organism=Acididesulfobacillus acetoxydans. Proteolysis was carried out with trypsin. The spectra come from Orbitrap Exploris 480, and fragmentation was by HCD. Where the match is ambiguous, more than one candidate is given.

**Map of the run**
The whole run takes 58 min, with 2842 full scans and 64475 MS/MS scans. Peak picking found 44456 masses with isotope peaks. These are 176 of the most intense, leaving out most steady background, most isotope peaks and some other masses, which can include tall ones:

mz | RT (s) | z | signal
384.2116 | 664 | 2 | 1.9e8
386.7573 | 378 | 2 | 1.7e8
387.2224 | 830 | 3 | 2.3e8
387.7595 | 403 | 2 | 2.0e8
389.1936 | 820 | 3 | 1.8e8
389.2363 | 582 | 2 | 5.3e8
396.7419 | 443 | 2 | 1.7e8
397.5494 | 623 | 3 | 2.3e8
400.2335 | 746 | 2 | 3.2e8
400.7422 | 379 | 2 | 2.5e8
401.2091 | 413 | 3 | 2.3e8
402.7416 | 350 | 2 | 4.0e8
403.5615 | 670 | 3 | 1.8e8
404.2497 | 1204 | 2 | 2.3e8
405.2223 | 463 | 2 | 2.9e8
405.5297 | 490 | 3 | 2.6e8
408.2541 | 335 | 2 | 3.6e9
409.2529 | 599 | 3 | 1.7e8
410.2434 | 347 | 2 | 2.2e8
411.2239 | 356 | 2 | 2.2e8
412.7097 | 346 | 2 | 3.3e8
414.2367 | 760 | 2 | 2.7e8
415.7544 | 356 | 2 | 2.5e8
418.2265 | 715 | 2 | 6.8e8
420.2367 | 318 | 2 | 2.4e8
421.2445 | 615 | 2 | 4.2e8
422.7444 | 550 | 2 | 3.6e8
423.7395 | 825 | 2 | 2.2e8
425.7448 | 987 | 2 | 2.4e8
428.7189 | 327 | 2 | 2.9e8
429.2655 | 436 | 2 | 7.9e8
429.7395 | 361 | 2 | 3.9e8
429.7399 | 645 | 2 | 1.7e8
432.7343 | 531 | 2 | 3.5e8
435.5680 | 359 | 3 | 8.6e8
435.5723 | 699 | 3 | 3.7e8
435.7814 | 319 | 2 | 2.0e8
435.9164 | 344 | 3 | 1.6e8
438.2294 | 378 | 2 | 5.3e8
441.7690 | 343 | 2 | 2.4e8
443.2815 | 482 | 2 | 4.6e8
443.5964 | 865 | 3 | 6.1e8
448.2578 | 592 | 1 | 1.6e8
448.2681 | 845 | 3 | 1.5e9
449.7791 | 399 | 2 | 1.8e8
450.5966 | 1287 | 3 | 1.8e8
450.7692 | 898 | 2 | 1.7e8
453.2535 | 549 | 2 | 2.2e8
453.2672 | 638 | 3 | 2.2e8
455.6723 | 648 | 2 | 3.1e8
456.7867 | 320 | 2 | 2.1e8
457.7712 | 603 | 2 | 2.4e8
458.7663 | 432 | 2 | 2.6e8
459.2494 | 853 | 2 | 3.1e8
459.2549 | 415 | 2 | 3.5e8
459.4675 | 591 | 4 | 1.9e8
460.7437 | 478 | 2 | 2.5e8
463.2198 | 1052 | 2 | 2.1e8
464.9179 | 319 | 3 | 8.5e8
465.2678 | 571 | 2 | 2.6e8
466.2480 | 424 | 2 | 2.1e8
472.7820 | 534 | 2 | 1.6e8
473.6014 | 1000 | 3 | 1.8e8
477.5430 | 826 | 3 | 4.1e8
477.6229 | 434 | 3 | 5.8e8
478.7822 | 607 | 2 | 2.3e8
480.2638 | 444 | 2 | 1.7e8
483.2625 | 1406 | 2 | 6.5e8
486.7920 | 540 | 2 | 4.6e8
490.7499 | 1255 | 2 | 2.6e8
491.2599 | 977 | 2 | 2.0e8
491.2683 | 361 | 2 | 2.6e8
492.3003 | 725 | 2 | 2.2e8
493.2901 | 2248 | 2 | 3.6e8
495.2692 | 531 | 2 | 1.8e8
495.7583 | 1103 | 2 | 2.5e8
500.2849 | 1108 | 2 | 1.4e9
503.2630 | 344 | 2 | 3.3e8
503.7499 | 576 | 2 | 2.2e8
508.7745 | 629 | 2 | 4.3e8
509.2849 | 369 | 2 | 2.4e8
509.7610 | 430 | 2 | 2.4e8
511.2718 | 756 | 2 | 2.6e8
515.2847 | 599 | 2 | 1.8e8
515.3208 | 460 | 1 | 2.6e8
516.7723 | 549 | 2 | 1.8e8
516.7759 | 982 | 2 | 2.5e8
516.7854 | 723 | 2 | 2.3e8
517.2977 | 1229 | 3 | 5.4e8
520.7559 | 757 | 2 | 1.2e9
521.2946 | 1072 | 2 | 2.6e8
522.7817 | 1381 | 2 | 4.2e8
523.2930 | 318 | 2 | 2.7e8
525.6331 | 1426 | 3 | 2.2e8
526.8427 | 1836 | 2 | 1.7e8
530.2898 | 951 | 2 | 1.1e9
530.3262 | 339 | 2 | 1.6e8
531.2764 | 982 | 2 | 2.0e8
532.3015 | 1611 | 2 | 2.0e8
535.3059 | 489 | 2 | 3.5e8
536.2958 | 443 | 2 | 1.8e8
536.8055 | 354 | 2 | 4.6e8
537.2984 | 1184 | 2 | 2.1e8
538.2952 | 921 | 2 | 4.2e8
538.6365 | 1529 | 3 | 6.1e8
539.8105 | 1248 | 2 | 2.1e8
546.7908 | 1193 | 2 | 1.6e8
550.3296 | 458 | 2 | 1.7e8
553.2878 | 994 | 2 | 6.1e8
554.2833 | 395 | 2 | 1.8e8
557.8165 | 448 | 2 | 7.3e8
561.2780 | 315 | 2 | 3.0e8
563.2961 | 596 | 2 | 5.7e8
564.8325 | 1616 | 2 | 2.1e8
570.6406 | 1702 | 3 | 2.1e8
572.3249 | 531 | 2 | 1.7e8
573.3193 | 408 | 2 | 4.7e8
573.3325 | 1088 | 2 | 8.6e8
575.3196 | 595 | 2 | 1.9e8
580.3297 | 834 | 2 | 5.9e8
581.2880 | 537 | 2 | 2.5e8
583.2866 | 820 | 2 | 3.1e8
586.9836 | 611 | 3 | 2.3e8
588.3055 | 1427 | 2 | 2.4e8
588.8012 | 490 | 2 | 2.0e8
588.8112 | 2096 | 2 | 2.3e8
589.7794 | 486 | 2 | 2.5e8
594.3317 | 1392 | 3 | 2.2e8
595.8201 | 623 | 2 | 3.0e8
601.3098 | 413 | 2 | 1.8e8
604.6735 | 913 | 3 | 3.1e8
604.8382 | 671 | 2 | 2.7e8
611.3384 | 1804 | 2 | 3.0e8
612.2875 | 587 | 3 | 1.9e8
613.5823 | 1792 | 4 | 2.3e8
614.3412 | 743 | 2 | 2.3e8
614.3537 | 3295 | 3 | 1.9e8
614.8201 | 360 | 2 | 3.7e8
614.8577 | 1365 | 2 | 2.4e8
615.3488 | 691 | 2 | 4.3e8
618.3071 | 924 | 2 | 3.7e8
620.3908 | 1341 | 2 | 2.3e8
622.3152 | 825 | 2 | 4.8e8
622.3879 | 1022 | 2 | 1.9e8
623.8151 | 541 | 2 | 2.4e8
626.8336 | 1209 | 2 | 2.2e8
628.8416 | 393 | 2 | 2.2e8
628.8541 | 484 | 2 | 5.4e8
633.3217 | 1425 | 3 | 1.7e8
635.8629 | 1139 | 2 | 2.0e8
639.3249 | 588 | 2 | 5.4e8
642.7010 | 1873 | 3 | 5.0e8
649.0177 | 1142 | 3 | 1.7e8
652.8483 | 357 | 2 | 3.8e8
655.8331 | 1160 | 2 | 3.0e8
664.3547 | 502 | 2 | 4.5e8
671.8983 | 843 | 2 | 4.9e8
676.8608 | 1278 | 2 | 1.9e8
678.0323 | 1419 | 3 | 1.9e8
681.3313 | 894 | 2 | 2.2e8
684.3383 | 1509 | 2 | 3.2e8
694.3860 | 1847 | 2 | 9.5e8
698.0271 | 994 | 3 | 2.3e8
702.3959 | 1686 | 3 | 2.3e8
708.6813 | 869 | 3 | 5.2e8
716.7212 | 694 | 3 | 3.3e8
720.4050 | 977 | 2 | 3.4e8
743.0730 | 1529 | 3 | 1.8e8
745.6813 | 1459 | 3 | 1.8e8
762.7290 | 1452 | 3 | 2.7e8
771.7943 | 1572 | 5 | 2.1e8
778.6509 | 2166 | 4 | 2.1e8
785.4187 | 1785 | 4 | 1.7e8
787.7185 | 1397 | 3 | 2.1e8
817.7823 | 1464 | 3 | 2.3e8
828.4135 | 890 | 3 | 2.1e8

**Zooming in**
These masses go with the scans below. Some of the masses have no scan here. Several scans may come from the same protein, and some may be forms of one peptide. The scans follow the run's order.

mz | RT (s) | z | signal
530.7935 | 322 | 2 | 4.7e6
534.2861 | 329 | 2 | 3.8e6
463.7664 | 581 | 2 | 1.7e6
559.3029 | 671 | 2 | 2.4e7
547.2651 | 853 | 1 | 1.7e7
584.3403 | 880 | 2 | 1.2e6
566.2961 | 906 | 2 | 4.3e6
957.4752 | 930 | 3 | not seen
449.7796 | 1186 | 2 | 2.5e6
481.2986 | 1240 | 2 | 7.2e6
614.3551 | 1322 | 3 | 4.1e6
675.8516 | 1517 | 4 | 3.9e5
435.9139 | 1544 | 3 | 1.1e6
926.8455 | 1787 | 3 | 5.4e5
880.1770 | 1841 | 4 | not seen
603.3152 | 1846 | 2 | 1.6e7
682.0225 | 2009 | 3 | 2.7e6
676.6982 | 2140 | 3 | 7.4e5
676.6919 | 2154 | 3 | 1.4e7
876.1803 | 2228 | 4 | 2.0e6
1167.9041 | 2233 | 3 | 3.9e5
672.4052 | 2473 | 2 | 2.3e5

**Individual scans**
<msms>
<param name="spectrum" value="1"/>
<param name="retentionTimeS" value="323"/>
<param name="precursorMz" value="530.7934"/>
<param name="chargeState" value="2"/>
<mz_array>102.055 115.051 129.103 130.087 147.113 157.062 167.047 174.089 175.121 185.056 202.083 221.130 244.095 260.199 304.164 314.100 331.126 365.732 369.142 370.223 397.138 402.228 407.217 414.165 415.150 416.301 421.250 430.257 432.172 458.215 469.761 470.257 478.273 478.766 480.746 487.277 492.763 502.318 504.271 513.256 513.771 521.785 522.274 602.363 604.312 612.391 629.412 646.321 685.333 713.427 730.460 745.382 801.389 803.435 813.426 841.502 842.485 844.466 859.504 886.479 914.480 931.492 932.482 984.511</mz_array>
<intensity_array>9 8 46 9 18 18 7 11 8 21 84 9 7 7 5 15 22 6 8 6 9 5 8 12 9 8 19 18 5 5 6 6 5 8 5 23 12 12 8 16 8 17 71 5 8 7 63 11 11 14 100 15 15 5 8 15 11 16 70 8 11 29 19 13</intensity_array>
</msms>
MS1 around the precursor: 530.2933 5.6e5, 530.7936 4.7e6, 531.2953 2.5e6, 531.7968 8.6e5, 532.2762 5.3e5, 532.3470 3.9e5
Ranked matches:
* SNETVNRIK (very high, 99%)
Peak assignments:
ion	m/z
y6	730.460
b2	202.083
y7	859.504
y5	629.412
y1-H2O	129.103
y8++	487.277
b3	331.126
b2-NH3	185.056
y7-H2O++	421.250
y7++	430.257
y1	147.113
precursor-H2O++	521.785
b7	801.389
b3-NH3	314.100
b4-H2O	414.165
b8	914.480
y7-NH3	842.485
a2	174.089
b4-NH3	415.150
y1-NH3	130.087
imm. E	102.055
y8-NH3++	478.766
y3	416.301
a8	886.479
y5-NH3	612.391
y2	260.199
internal NE	244.095
y6++	365.732
internal VNR	370.223
b4	432.172
y8-H2O++	478.273

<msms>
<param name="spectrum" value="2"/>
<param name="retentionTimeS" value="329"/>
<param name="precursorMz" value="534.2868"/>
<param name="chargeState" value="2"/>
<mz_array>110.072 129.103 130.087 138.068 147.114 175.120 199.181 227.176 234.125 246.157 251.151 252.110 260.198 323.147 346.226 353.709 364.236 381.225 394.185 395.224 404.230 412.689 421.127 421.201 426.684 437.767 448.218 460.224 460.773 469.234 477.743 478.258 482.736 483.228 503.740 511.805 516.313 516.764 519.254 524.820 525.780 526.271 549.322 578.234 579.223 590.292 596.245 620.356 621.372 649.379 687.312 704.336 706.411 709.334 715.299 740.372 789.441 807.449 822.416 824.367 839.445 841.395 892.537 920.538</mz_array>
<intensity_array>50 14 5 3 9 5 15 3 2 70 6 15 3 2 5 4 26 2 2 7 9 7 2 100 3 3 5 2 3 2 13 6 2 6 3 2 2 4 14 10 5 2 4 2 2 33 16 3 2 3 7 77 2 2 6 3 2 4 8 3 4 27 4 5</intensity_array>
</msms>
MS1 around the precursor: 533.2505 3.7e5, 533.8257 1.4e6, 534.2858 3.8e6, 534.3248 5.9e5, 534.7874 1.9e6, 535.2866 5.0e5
Ranked matches:
* LLHNAASDAR (very high, 99%)
Peak assignments:
ion	m/z
y8++	421.201
y7	704.336
y2	246.157
imm. H	110.072
y6	590.292
y8	841.395
b3	364.236
a2	199.181
internal HN	252.110
y5	519.254
y9++	477.743
b8	822.416
y7-NH3	687.312
y8-NH3++	412.689
internal LH	251.151
y1	175.120
y4	448.218
b3-H2O	346.226
b5	549.322
b6	620.356
b2	227.176
y8-NH3	824.367
internal HNA	323.147
internal HNAA	394.185
y9-NH3++	469.234

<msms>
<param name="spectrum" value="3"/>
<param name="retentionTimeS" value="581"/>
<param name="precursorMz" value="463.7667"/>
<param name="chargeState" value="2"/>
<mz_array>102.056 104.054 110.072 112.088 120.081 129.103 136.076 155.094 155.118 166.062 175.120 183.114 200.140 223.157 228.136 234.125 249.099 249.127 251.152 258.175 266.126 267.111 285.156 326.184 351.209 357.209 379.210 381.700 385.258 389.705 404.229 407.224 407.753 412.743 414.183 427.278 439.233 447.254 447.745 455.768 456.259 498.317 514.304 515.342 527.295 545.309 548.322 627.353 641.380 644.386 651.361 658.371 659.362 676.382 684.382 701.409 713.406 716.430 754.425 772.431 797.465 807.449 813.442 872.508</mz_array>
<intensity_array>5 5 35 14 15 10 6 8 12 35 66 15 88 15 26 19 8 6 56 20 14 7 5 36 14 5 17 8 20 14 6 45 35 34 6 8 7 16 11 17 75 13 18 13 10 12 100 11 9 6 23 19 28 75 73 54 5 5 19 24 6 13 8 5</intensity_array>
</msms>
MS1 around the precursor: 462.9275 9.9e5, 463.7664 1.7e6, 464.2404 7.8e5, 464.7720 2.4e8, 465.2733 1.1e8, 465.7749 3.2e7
Ranked matches:
* IHQPYLR (high, 95%)
Peak assignments:
ion	m/z
y4	548.322
y5	676.382
y1	175.120
b2	251.152
y6++	407.224
imm. H	110.072
b3	379.210
a2	223.157
imm. R-NH3	112.088
y6	813.442
imm. Y	136.076

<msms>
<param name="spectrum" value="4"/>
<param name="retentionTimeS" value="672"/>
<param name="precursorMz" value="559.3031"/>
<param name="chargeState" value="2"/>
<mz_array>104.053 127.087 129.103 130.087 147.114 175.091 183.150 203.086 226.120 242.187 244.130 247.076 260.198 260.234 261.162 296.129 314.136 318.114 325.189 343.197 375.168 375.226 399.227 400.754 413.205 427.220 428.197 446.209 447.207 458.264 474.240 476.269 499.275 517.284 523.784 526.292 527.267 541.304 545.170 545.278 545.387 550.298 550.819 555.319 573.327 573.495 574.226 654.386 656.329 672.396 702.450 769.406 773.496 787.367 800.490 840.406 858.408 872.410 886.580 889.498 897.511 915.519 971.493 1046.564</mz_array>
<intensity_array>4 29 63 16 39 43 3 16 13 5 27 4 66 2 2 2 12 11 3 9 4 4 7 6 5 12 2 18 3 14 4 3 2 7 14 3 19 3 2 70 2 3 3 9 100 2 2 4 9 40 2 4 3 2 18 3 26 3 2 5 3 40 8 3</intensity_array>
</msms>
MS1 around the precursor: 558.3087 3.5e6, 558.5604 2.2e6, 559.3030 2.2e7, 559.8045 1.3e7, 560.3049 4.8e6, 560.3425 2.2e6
Ranked matches:
* AMDKVPTDIK (very high, 99%)
Peak assignments:
ion	m/z
y5	573.327
b5	545.278
y2	260.198
y1-H2O	129.103
a2	175.091
y8	915.519
y6	672.396
y1	147.114
internal DK	244.130
b8	858.408
b5-H2O	527.267
b4	446.209
y7	800.490
b2	203.086
y1-NH3	130.087
y8++	458.264
y9++	523.784
internal PTDI	427.220
internal PTD	314.136
b3	318.114
internal DKV	343.197
y5-H2O	555.319
b9	971.493
a5	517.284
y7++	400.754
y2-H2O	242.187
internal VPTD	413.205
internal MD	247.076
imm. M	104.053
internal MDKV	474.240
y6-H2O	654.386
y3	375.226
y8-H2O	897.511
precursor-H2O++	550.298
y9	1046.564
b4-H2O	428.197

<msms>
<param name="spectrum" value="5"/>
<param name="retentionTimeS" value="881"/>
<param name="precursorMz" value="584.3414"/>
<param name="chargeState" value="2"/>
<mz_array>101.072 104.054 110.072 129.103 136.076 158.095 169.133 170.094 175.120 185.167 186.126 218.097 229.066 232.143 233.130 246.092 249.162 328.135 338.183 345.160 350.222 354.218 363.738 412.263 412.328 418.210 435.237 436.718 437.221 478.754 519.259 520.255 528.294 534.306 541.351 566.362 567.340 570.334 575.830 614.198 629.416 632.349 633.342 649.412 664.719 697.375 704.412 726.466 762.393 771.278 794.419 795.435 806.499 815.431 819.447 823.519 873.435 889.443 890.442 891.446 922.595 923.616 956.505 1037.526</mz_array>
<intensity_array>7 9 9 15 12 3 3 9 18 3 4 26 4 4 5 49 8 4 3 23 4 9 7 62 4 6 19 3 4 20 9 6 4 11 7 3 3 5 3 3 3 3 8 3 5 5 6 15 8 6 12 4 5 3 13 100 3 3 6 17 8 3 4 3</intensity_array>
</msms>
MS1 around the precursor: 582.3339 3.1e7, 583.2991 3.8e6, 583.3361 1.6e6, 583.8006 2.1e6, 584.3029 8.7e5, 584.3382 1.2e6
Ranked matches:
* NMVPPVKINR (very high, 99%)
Peak assignments:
ion	m/z
y7	823.519
y7++	412.263
b2	246.092
a2	218.097
b3	345.160
y1	175.120
y6	726.466
imm. M	104.054
y8	922.595
y6++	363.738
y7-NH3	806.499
b3-NH3	328.135
b2-NH3	229.066
y5	629.416
y1-NH3	158.095
precursor-NH3++	575.830

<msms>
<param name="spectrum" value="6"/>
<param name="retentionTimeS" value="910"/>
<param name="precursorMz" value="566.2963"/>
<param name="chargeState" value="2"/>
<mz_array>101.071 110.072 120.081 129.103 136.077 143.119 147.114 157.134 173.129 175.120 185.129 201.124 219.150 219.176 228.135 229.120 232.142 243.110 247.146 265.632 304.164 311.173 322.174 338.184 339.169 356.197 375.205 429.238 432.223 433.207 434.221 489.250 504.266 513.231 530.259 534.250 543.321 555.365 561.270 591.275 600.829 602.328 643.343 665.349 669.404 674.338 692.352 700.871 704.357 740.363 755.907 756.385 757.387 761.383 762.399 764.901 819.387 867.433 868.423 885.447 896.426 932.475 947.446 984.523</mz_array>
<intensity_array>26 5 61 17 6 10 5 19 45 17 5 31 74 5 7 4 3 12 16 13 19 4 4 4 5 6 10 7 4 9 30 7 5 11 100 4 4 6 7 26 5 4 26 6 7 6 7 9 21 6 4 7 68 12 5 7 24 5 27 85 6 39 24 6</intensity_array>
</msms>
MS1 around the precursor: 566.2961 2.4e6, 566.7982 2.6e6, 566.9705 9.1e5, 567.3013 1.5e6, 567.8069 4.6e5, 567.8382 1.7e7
Ranked matches:
* FVQNLPEER (very high, 99%)
Peak assignments:
ion	m/z
y4	530.259
y7	885.447
a2	219.150
y6	757.387
imm. F	120.081
y7-H2O++	434.221
y7-NH3	868.423
imm. Q	101.071
y5	643.343
y2	304.164
y1	175.120
b2	247.146
y4++	265.632
internal QN	243.110
y4-NH3	513.231
b3	375.205
y3	433.207
internal VQ	228.135
b4	489.250
internal QNL	356.197
y8	984.523
y6-NH3	740.363
y7-H2O	867.433
b5	602.328
y5++	322.174
Likely interfering peptide: TVIDIGGQDSK, 2+, precursor 566.80. Ions: y1 147.114, b2 201.124, b4 429.238, y6 591.275, y7 704.357, y8 819.387, y9 932.475

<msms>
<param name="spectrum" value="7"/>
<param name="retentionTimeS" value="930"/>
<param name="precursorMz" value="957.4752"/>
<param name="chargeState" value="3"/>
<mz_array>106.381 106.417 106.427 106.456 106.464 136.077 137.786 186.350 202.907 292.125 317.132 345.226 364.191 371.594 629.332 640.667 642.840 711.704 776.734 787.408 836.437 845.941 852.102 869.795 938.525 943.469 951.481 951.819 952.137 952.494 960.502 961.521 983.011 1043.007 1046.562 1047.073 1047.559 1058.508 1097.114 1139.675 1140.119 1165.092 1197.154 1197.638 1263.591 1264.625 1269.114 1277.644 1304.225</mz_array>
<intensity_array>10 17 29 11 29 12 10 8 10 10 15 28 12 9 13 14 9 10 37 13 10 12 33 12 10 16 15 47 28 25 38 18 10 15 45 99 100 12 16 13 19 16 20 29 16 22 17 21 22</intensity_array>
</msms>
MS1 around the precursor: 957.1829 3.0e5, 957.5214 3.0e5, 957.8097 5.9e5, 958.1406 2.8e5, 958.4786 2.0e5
Ranked matches:
* GMQPEPVPDLGAHREPTRDAGAAGDVAR (low, 60%)
* something unlisted (low, 40%)
Peak assignments:
ion	m/z
precursor-H2O+++ M+1	951.819
y19++	960.502
y25+++	852.102
y3	345.226
y25++	1277.644
y25-NH3++	1269.114
b25++	1263.591
precursor-H2O+++	951.481
b3	317.132
y9	787.408

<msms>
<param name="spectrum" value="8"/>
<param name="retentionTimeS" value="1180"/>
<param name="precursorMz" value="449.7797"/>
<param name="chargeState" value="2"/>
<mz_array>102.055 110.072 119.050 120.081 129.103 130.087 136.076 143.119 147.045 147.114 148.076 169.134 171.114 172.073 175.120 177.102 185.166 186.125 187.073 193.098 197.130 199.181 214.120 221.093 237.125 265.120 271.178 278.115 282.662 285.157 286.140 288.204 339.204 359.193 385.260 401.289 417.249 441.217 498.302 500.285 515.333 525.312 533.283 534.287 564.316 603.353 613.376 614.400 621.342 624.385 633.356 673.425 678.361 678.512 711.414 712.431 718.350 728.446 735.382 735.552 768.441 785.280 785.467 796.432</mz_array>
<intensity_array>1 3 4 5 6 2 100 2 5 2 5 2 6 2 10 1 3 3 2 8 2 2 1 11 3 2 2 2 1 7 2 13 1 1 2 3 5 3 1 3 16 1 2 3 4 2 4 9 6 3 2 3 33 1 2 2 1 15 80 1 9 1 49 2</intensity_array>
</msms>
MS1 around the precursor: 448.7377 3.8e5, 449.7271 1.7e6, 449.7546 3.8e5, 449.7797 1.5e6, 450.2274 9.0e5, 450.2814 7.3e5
Ranked matches:
* IGNVNLLR (very high, 99%)
Peak assignments:
ion	m/z
y7	785.467
y4	515.333
y6	728.446
y2	288.204
y1	175.120
y7-NH3	768.441
y5	614.400
b3	285.157
b2	171.114
y3	401.289
a2	143.119
y2-NH3	271.178
y6-NH3	711.414
y4-NH3	498.302
Likely interfering peptide: YGGGFEIR, 2+, precursor 449.73. Ions: b2 221.093, b3 278.115, y3 417.249, y4 564.316, y5 621.342, y6 678.361, y7 735.382

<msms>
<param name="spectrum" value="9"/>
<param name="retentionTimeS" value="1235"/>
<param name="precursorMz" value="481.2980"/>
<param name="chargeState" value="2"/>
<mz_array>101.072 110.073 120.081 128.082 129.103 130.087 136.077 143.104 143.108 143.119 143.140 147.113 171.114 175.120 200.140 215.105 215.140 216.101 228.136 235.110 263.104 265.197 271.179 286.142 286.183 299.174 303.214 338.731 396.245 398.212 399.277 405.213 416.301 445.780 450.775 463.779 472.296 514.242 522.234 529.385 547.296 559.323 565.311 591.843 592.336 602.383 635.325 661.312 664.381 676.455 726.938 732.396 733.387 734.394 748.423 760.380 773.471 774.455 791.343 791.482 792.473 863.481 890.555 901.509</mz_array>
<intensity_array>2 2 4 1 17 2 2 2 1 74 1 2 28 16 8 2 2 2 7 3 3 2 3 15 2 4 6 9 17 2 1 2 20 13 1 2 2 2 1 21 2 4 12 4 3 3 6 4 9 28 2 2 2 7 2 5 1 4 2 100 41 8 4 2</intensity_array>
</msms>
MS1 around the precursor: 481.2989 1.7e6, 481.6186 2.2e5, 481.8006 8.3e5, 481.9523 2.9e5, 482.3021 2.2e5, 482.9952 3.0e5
Ranked matches:
* AVDFLLKR (very high, 99%)
Peak assignments:
ion	m/z
y6	791.482
a2	143.119
y5	676.455
b2	171.114
y4	529.385
y3	416.301
y6++	396.245
y1	175.120
b3	286.142
y7++	445.780
y5++	338.731
y2	303.214
y7	890.555
y6-NH3	774.455
imm. F	120.081
internal DF-CO	235.110
internal DF	263.104
internal VD	215.105
y4++	265.197
precursor-H2O++	472.296
y6-H2O	773.471
y3-NH3	399.277
Likely interfering peptide: VAGAVGFSVR, 2+, precursor 481.78. Ions: b3 228.136, b4 299.174, y5 565.311, y6 664.381, y9 863.481

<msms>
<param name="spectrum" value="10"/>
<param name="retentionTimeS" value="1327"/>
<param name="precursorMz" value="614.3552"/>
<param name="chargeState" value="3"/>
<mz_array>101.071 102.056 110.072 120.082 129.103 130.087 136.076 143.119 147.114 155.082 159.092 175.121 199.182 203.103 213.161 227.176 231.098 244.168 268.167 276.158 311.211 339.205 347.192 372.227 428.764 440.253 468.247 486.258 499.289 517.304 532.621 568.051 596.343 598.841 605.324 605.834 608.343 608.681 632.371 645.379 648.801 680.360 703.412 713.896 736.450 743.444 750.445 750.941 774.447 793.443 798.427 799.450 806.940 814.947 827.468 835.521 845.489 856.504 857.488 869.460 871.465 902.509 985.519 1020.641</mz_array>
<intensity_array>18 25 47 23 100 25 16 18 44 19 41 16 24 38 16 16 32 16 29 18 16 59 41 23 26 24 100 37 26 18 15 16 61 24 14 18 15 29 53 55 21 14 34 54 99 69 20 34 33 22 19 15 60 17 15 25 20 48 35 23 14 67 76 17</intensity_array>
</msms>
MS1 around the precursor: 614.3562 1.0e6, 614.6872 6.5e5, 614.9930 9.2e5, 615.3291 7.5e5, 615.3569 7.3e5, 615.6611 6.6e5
Ranked matches:
* FIRIDPGGEIETRPIK (high, 90%)
Peak assignments:
ion	m/z
y1-H2O	129.103
b9	985.519
y6	743.444
b5	645.379
y1	147.114
precursor-NH3+++	608.681
y7++	428.764
imm. E	102.056
y1-NH3	130.087
y11++	598.841
imm. F	120.082
y6++	372.227
precursor-H2O+++	608.343
b7	799.450
b11-H2O++	605.324

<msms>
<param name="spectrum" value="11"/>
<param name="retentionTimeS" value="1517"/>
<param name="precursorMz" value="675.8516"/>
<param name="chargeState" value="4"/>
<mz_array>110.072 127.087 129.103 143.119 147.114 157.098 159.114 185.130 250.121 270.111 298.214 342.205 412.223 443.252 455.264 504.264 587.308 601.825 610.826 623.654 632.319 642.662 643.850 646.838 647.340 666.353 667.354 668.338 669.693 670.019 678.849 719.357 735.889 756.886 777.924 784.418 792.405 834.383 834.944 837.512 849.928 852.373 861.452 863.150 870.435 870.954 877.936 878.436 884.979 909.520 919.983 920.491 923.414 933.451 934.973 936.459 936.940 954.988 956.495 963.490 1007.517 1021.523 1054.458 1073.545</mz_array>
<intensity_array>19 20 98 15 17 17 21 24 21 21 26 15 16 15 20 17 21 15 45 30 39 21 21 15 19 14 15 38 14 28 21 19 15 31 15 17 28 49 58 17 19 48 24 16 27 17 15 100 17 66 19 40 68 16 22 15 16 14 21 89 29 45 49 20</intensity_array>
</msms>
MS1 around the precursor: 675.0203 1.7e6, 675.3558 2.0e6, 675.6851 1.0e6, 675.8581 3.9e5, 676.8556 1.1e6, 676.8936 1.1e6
Ranked matches:
* SNETVNRIKGLVGEGNVVDSPSAMAR (low, 60%)
* something unlisted (low, 40%)
Peak assignments:
ion	m/z
b16++	834.944
y8	834.383
y6	632.319
y16-H2O++	792.405
y7	719.357
y9	933.451
b15++	777.924

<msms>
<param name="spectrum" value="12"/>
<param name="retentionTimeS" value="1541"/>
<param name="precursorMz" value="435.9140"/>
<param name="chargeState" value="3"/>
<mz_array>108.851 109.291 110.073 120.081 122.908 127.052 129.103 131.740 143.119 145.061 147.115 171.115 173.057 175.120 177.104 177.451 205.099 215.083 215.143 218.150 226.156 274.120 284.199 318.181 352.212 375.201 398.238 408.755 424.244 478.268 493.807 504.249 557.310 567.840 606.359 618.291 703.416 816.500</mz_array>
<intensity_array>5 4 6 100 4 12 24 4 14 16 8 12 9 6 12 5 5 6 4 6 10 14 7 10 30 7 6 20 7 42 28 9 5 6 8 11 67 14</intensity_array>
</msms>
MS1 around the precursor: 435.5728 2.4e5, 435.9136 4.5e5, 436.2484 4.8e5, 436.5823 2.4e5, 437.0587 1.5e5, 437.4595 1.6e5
Ranked matches:
* DGFGLLPKPYAK (very high, 99%)
Peak assignments:
ion	m/z
imm. F	120.081
y6	703.416
y4	478.268
y6++	352.212
y9++	493.807
y1-H2O	129.103
y7++	408.755
a2	145.061
internal GL-CO	143.119
y7	816.500
internal GL	171.115
internal GF-CO	177.104
internal PK	226.156
internal FGL	318.181
b2	173.057
y1	147.115
y5	606.359
internal GLL	284.199
y2	218.150
internal PKPYA	557.310
internal GF	205.099

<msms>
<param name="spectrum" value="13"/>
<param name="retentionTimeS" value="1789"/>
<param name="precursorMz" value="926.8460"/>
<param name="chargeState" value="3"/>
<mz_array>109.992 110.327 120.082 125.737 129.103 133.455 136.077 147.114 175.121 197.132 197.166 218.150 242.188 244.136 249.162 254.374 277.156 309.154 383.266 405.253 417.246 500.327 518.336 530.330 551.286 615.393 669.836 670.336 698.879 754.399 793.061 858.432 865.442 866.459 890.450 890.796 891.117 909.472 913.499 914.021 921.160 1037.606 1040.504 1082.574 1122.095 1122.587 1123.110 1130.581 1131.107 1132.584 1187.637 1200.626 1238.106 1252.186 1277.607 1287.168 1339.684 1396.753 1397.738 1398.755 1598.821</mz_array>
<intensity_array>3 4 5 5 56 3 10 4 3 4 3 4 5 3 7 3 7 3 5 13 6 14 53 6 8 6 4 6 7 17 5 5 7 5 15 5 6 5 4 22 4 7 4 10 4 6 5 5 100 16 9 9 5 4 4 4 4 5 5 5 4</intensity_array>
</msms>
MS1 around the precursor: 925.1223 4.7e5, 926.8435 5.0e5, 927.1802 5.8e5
Ranked matches:
* YLKLPPQIDLSNPVYSKEYIGAAAK (high, 90%)
Peak assignments:
ion	m/z
y21++	1131.107
y1-H2O	129.103
b4	518.336
b4-H2O	500.327
b3	405.253
imm. Y	136.077
y20++	1082.574
y11	1200.626
y22++	1187.637
internal PPQID	551.286
a2	249.162
b2	277.156
y13++	698.879
y21-NH3++	1122.587
y5	417.246
y6	530.330
b5	615.393
y13	1396.753
internal LK	242.188
y1	147.114
y2	218.150
y21-H2O++	1122.095
precursor-NH3+++	921.160

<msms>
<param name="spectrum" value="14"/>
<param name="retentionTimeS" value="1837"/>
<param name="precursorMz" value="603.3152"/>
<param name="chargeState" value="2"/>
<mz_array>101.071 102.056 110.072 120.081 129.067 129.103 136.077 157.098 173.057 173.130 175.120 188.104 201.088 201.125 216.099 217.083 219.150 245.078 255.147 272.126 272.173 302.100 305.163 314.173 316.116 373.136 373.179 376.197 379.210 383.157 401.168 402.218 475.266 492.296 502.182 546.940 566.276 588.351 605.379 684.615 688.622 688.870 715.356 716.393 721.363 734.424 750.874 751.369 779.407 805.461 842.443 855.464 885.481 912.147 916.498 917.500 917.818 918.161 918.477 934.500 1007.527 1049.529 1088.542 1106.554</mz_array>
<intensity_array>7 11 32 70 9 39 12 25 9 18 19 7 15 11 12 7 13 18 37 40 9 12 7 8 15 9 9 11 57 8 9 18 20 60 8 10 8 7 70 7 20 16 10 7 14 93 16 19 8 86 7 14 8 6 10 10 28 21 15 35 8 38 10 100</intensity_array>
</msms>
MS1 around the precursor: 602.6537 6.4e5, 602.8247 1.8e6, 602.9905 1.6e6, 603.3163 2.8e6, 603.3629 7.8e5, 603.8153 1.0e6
Ranked matches:
* VGDEAELLGRF (very high, 99%)
Peak assignments:
ion	m/z
y10	1106.554
y6	734.424
y7	805.461
imm. F	120.081
y5	605.379
y4	492.296
y3	379.210
b3	272.126
a2	129.103
y9	1049.529
y8	934.500
b2	157.098
y4-NH3	475.266
internal DE	245.078
internal EA	201.088
internal DEA	316.116
internal GDE	302.100
imm. E	102.056
y8-H2O M+1	917.500
y8-H2O	916.498
y10-H2O	1088.542
b4	401.168
internal GDEA	373.136
internal GD	173.057
b4-H2O	383.157
internal AEL	314.173
y5-NH3	588.351
internal DE-CO	217.083
y2-NH3	305.163

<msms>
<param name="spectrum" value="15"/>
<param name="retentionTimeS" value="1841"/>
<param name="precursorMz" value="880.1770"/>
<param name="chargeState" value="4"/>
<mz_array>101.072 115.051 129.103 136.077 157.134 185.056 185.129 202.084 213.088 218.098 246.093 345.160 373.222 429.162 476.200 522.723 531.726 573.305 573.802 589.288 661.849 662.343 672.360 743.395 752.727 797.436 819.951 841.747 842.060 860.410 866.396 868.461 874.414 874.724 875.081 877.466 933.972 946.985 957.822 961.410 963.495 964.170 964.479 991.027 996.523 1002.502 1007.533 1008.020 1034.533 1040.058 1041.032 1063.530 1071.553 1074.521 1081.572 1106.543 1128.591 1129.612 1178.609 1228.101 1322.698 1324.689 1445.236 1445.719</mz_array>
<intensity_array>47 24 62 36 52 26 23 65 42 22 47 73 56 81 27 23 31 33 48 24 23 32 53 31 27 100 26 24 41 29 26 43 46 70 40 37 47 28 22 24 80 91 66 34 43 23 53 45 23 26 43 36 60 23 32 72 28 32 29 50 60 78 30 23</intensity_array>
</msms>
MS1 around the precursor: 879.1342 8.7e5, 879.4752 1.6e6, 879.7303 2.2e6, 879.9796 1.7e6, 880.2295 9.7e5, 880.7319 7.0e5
Ranked matches:
* SNPDTDPSGYQTLQM(ox)LDLAEKYYKAPGLEEK (high, 90%)
Peak assignments:
ion	m/z
y25+++	963.495
b2	202.084
y1-H2O	129.103
y18++	1071.553
y6	672.360
y17++	1007.533
imm. Q	101.072
y15-H2O++	868.461
y15++	877.466
imm. Y	136.077
y7	743.395
y20++	1178.609
b2-NH3	185.056
y14++	819.951
y9	1034.533
Likely interfering peptide: NMVMILAAVKPQVQQVSQVQPTQQAPQAQPTR, 4+, precursor 879.47. Ions: b2 246.093, b3 345.160, y3 373.222, b4 476.200, b5 589.288, y7 797.436, y12 1322.698

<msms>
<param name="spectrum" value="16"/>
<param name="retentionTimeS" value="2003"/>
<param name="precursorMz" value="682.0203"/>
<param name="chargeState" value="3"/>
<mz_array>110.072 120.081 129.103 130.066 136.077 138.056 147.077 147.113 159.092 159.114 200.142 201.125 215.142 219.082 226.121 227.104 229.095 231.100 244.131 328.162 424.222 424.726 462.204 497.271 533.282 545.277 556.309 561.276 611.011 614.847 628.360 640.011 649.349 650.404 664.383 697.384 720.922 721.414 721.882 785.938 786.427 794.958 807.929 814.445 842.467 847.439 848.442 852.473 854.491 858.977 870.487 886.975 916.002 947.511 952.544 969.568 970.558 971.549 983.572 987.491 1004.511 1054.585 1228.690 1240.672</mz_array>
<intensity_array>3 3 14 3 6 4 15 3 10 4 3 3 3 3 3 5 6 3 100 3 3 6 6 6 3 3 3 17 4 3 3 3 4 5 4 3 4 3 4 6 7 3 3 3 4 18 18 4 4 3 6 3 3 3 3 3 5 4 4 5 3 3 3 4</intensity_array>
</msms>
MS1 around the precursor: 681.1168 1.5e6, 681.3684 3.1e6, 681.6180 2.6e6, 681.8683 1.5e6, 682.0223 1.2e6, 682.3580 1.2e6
Ranked matches:
* AM(ox)DKVPTDIKSLVEAWPQ (high, 90%)
Peak assignments:
ion	m/z
y2	244.131
b5	561.276
y1	147.077
imm. W	159.092
b4	462.204
y2-NH3	227.104
b9	987.491
b12-H2O++	649.349
b15++	807.929
a5	533.282
y2-H2O	226.121
b2	219.082
internal SL	201.125

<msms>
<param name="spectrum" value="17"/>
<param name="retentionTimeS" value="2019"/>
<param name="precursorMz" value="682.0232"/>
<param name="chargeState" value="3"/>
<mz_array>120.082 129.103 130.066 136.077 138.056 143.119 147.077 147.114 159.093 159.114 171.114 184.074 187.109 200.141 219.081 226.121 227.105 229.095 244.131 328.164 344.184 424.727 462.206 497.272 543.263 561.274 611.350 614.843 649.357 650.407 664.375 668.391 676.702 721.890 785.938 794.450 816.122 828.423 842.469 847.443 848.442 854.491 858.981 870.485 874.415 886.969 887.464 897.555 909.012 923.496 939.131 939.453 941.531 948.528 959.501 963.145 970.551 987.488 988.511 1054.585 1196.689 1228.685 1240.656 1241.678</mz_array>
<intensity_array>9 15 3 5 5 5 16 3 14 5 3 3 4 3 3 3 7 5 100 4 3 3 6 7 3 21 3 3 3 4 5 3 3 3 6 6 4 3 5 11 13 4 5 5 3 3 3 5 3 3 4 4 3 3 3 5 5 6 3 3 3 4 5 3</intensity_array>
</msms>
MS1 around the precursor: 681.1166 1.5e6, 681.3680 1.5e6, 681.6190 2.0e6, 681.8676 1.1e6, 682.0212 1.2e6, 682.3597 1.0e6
Same precursor as scan 16 and at about the same time. Recurring here: scan 16's b2, b4, b5, b9, y1 and y2.
Ranked matches:
* AM(ox)DKVPTDIKSLVEAWPQ (high, 90%)
Peak assignments:
ion	m/z
y2	244.131
b5	561.274
y1	147.077
imm. W	159.093
y2-NH3	227.105
b5-CH4SO	497.272
b4	462.206
b9	987.488
b5-H2O	543.263
b2	219.081
b9-CH4SO	923.496
y2-H2O	226.121

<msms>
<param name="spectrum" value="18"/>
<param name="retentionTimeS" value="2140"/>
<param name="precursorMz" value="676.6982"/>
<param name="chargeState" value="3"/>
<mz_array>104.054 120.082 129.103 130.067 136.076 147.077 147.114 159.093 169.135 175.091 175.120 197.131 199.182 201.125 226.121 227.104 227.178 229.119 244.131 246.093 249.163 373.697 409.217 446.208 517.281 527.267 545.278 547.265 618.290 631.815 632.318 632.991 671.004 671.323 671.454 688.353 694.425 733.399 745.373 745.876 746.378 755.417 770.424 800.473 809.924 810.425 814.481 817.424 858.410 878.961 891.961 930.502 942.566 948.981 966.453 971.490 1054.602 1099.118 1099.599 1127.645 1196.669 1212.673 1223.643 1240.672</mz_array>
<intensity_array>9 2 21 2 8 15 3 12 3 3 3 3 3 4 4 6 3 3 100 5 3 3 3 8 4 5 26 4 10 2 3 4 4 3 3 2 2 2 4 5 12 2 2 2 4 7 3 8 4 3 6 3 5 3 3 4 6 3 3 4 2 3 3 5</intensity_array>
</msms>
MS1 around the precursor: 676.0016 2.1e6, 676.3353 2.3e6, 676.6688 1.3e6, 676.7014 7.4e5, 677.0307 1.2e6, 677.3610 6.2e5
Against scan 4, this peptide measures about 910.48 Da heavier. Shared peaks include scan 4's b4, b5, b8 and b9.
Ranked matches:
* AMDKVPTDIKSLVEAWPQ (high, 90%)
Peak assignments:
ion	m/z
y2	244.131
b5	545.278
y1	147.077
imm. W	159.093
imm. M	104.054
b4	446.208
y2-NH3	227.104
b5-H2O	527.267
b9	971.490
internal SL	201.125
a5	517.281
y2-H2O	226.121
b8	858.410
a2	175.091
internal VP-CO	169.135
internal DI	229.119
internal VP	197.131
b10	1099.599
y13-H2O++	733.399
b14-H2O++	755.417
Likely interfering peptide: MNYKDIAEMLAKAENER, 3+, precursor 676.00. Ions: y1 175.120, b2 246.093, y5 618.290, y6 746.378, y7 817.424, y8 930.502

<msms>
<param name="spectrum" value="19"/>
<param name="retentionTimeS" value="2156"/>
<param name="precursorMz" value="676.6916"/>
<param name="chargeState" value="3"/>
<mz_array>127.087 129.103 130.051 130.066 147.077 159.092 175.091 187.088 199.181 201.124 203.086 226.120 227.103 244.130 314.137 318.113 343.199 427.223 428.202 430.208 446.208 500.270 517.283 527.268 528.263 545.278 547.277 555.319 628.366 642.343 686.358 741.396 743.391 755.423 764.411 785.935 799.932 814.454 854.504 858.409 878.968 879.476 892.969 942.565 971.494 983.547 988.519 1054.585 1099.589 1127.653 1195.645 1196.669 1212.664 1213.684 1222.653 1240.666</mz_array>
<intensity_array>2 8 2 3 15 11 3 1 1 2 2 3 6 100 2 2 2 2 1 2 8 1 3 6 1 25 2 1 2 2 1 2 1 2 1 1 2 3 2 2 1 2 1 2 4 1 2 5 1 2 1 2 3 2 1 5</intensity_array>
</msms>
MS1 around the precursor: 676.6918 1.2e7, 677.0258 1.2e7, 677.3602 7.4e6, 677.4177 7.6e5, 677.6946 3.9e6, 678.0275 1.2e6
Same precursor as scan 18 and at about the same time. Recurring here: scan 18's b4, b5, b8, b9, b10, y1 and y2.
Ranked matches:
* AMDKVPTDIKSLVEAWPQ (very high, 99%)
Peak assignments:
ion	m/z
y2	244.130
b5	545.278
y1	147.077
imm. W	159.092
b4	446.208
b5-H2O	527.268
y2-NH3	227.103
b9	971.494
a2	175.091
a5	517.283
y2-H2O	226.120
b15++	799.932
y3	430.208
b8	858.409
internal SL	201.124
b2	203.086
b3	318.113
y1-NH3	130.051
internal PTDI	427.223
internal DKV	343.199
internal PTD	314.137
internal PTDIK	555.319
b10	1099.589
b4-H2O	428.202
b14++	764.411
b16++	892.969

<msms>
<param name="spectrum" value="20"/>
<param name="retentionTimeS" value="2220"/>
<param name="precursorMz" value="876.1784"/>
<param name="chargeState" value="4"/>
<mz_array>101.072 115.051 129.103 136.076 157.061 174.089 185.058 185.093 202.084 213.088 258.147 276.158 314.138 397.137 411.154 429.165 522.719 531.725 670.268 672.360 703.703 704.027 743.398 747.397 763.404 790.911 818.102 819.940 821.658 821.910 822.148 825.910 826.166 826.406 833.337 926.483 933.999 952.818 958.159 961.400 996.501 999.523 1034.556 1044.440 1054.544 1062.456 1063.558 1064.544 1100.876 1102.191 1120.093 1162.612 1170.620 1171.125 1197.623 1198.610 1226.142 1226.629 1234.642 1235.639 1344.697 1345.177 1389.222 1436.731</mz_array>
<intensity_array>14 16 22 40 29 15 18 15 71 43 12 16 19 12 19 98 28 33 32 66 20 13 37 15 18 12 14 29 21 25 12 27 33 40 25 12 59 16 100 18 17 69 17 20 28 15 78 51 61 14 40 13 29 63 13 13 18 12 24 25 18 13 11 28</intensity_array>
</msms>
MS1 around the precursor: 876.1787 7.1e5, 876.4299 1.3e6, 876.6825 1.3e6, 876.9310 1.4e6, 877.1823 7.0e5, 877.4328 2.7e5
Against scan 15, this peptide measures about 15.99 Da lighter. Shared peaks include scan 15's b2, y6, y7, y9 and y14++. Shifted by that mass, divided by the ion's charge: that scan's y17++ to 999.523, y18++ to 1063.558, y20++ to 1170.620, y25+++ to 958.159.
Ranked matches:
* SNPDTDPSGYQTLQMLDLAEKYYKAPGLEEK (very high, 99%)
Peak assignments:
ion	m/z
y25+++	958.159
internal PDTD	429.165
y18++	1063.558
b2	202.084
y17++	999.523
y6	672.360
y20++ M+1	1171.125
y29+++	1100.876
y16++	933.999
internal PD	213.088
imm. Y	136.076
y19++	1120.093
y7	743.398
y29++++ M+1	826.166
y14++	819.940
y20++	1170.620
y18-H2O++	1054.544
y25++	1436.731
y29++++	825.910
y21++	1234.642
y1-H2O	129.103
internal PDT	314.138
y13++	763.404
y23++	1344.697
b2-NH3	185.058
y21-NH3++	1226.142
y26+++	996.501
y9	1034.556
y2	276.158
internal PS	185.093
a2	174.089
imm. Q	101.072
y10	1197.623
y2-H2O	258.147
b4-NH3	397.137

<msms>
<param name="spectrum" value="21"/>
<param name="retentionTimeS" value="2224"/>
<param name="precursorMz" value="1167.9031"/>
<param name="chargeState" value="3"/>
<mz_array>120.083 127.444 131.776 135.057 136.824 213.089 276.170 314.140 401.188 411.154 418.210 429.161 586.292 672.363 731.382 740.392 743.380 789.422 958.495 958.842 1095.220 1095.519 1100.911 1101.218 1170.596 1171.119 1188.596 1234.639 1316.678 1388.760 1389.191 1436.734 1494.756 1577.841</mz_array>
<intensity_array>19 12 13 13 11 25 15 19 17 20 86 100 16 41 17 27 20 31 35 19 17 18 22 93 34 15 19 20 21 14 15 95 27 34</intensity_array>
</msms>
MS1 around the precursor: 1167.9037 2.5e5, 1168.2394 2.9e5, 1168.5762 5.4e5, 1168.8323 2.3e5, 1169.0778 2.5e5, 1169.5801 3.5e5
The same neutral mass as scan 20, in a different charge state and at about the same time. Recurring here: that scan's y6, y7, y20++, y21++ and y25++.
Ranked matches:
* SNPDTDPSGYQTLQMLDLAEKYYKAPGLEEK (low, 60%)
* something unlisted (low, 40%)
Peak assignments:
ion	m/z
internal PDTD	429.161
y25++	1436.734
y6	672.363
y20++	1170.596
y21++	1234.639
y7	743.380

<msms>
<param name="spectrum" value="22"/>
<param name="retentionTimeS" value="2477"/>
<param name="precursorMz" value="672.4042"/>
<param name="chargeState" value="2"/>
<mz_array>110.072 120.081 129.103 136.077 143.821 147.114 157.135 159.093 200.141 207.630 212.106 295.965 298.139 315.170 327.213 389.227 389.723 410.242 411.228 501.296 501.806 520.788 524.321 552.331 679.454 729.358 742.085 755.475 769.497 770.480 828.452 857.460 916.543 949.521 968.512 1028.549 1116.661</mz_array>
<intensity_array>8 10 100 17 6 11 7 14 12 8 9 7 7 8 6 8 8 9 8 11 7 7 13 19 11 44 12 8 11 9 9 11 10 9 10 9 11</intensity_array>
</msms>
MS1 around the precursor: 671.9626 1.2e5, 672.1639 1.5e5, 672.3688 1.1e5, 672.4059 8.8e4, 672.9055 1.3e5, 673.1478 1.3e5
Ranked matches:
* QVSIFPLEALVK (high, 90%)
Peak assignments:
ion	m/z
y1-H2O	129.103
a2	200.141
y10	1116.661
y1	147.114
y7	769.497
imm. F	120.081
y8	916.543
b9-NH3	968.512
b4-H2O	410.242
b3	315.170
b4-NH3	411.228
b3-NH3	298.139

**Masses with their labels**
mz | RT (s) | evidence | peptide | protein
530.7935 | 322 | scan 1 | SNETVNRIK | CO dehydrogenase flavoprotein-like, FAD-binding, subdomain 2 (A0A8S0VVH4)
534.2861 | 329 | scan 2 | LLHNAASDAR | aminodeoxychorismate synthase (A0A8S0WNA5)
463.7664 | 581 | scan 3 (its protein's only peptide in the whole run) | IHQPYLR | 3'-5' exoribonuclease YhaM (A0A8S0X3N2) (rests on one peptide)
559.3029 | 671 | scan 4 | AMDKVPTDIK | Molybdate/tungstate-binding protein WtpA (A0A8S0X4U6)
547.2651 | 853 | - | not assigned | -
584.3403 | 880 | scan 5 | NMVPPVKINR | Uncharacterized protein (A0A8S0VXH8)
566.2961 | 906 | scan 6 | FVQNLPEER | Uncharacterized protein (A0A8S0VXH8)
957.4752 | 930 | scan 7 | GMQPEPVPDLGAHREPTRDAGAAGDVAR (uncertain) | Epoxyqueuosine reductase QueG (A0A8S0WPZ7), if the peptide is right
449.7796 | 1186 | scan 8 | IGNVNLLR | Pyruvoyl-dependent arginine decarboxylase AaxB (A0A8S0W1U7)
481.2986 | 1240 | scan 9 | AVDFLLKR | ATPase (A0A8S0W1J7)
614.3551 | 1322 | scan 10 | FIRIDPGGEIETRPIK | aminodeoxychorismate synthase (A0A8S0WNA5)
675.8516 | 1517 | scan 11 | SNETVNRIKGLVGEGNVVDSPSAMAR (uncertain) | CO dehydrogenase flavoprotein-like, FAD-binding, subdomain 2 (A0A8S0VVH4), if the peptide is right
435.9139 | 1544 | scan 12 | DGFGLLPKPYAK | Molybdate/tungstate-binding protein WtpA (A0A8S0X4U6)
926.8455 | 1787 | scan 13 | YLKLPPQIDLSNPVYSKEYIGAAAK | Molybdate/tungstate-binding protein WtpA (A0A8S0X4U6)
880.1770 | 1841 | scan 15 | SNPDTDPSGYQTLQM(ox)LDLAEKYYKAPGLEEK | Molybdate/tungstate-binding protein WtpA (A0A8S0X4U6)
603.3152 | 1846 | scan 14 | VGDEAELLGRF | MOSC domain (A0A8S0W8C3)
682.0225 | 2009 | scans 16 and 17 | AM(ox)DKVPTDIKSLVEAWPQ | Molybdate/tungstate-binding protein WtpA (A0A8S0X4U6)
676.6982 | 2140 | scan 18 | AMDKVPTDIKSLVEAWPQ | Molybdate/tungstate-binding protein WtpA (A0A8S0X4U6)
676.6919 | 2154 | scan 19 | AMDKVPTDIKSLVEAWPQ | Molybdate/tungstate-binding protein WtpA (A0A8S0X4U6)
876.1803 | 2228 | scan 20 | SNPDTDPSGYQTLQMLDLAEKYYKAPGLEEK | Molybdate/tungstate-binding protein WtpA (A0A8S0X4U6)
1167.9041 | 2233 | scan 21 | SNPDTDPSGYQTLQMLDLAEKYYKAPGLEEK (uncertain) | Molybdate/tungstate-binding protein WtpA (A0A8S0X4U6), if the peptide is right
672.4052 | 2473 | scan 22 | QVSIFPLEALVK | MOSC domain (A0A8S0W8C3)

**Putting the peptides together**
- Scans 2 and 10: 2 peptides of aminodeoxychorismate synthase (DEACI_1827, A0A8S0WNA5). These scans cover residues 180-189 and 483-498 of its 687 residues.
- Scans 4, 12, 13, 15, 16, 17, 18, 19 and 20: 5 peptides of Molybdate/tungstate-binding protein WtpA (DEACI_1418, A0A8S0X4U6). These scans cover residues 180-210, 253-277 and 323-352 of its 352 residues. Scan 21 may belong here too.
- Scans 5 and 6: 2 peptides of Uncharacterized protein (DEACI_2594, A0A8S0VXH8). These scans cover residues 15-33 of its 70 residues.
- Scans 14 and 22: 2 peptides of MOSC domain (DEACI_2397, A0A8S0W8C3). These scans cover residues 43-54 and 131-141 of its 141 residues.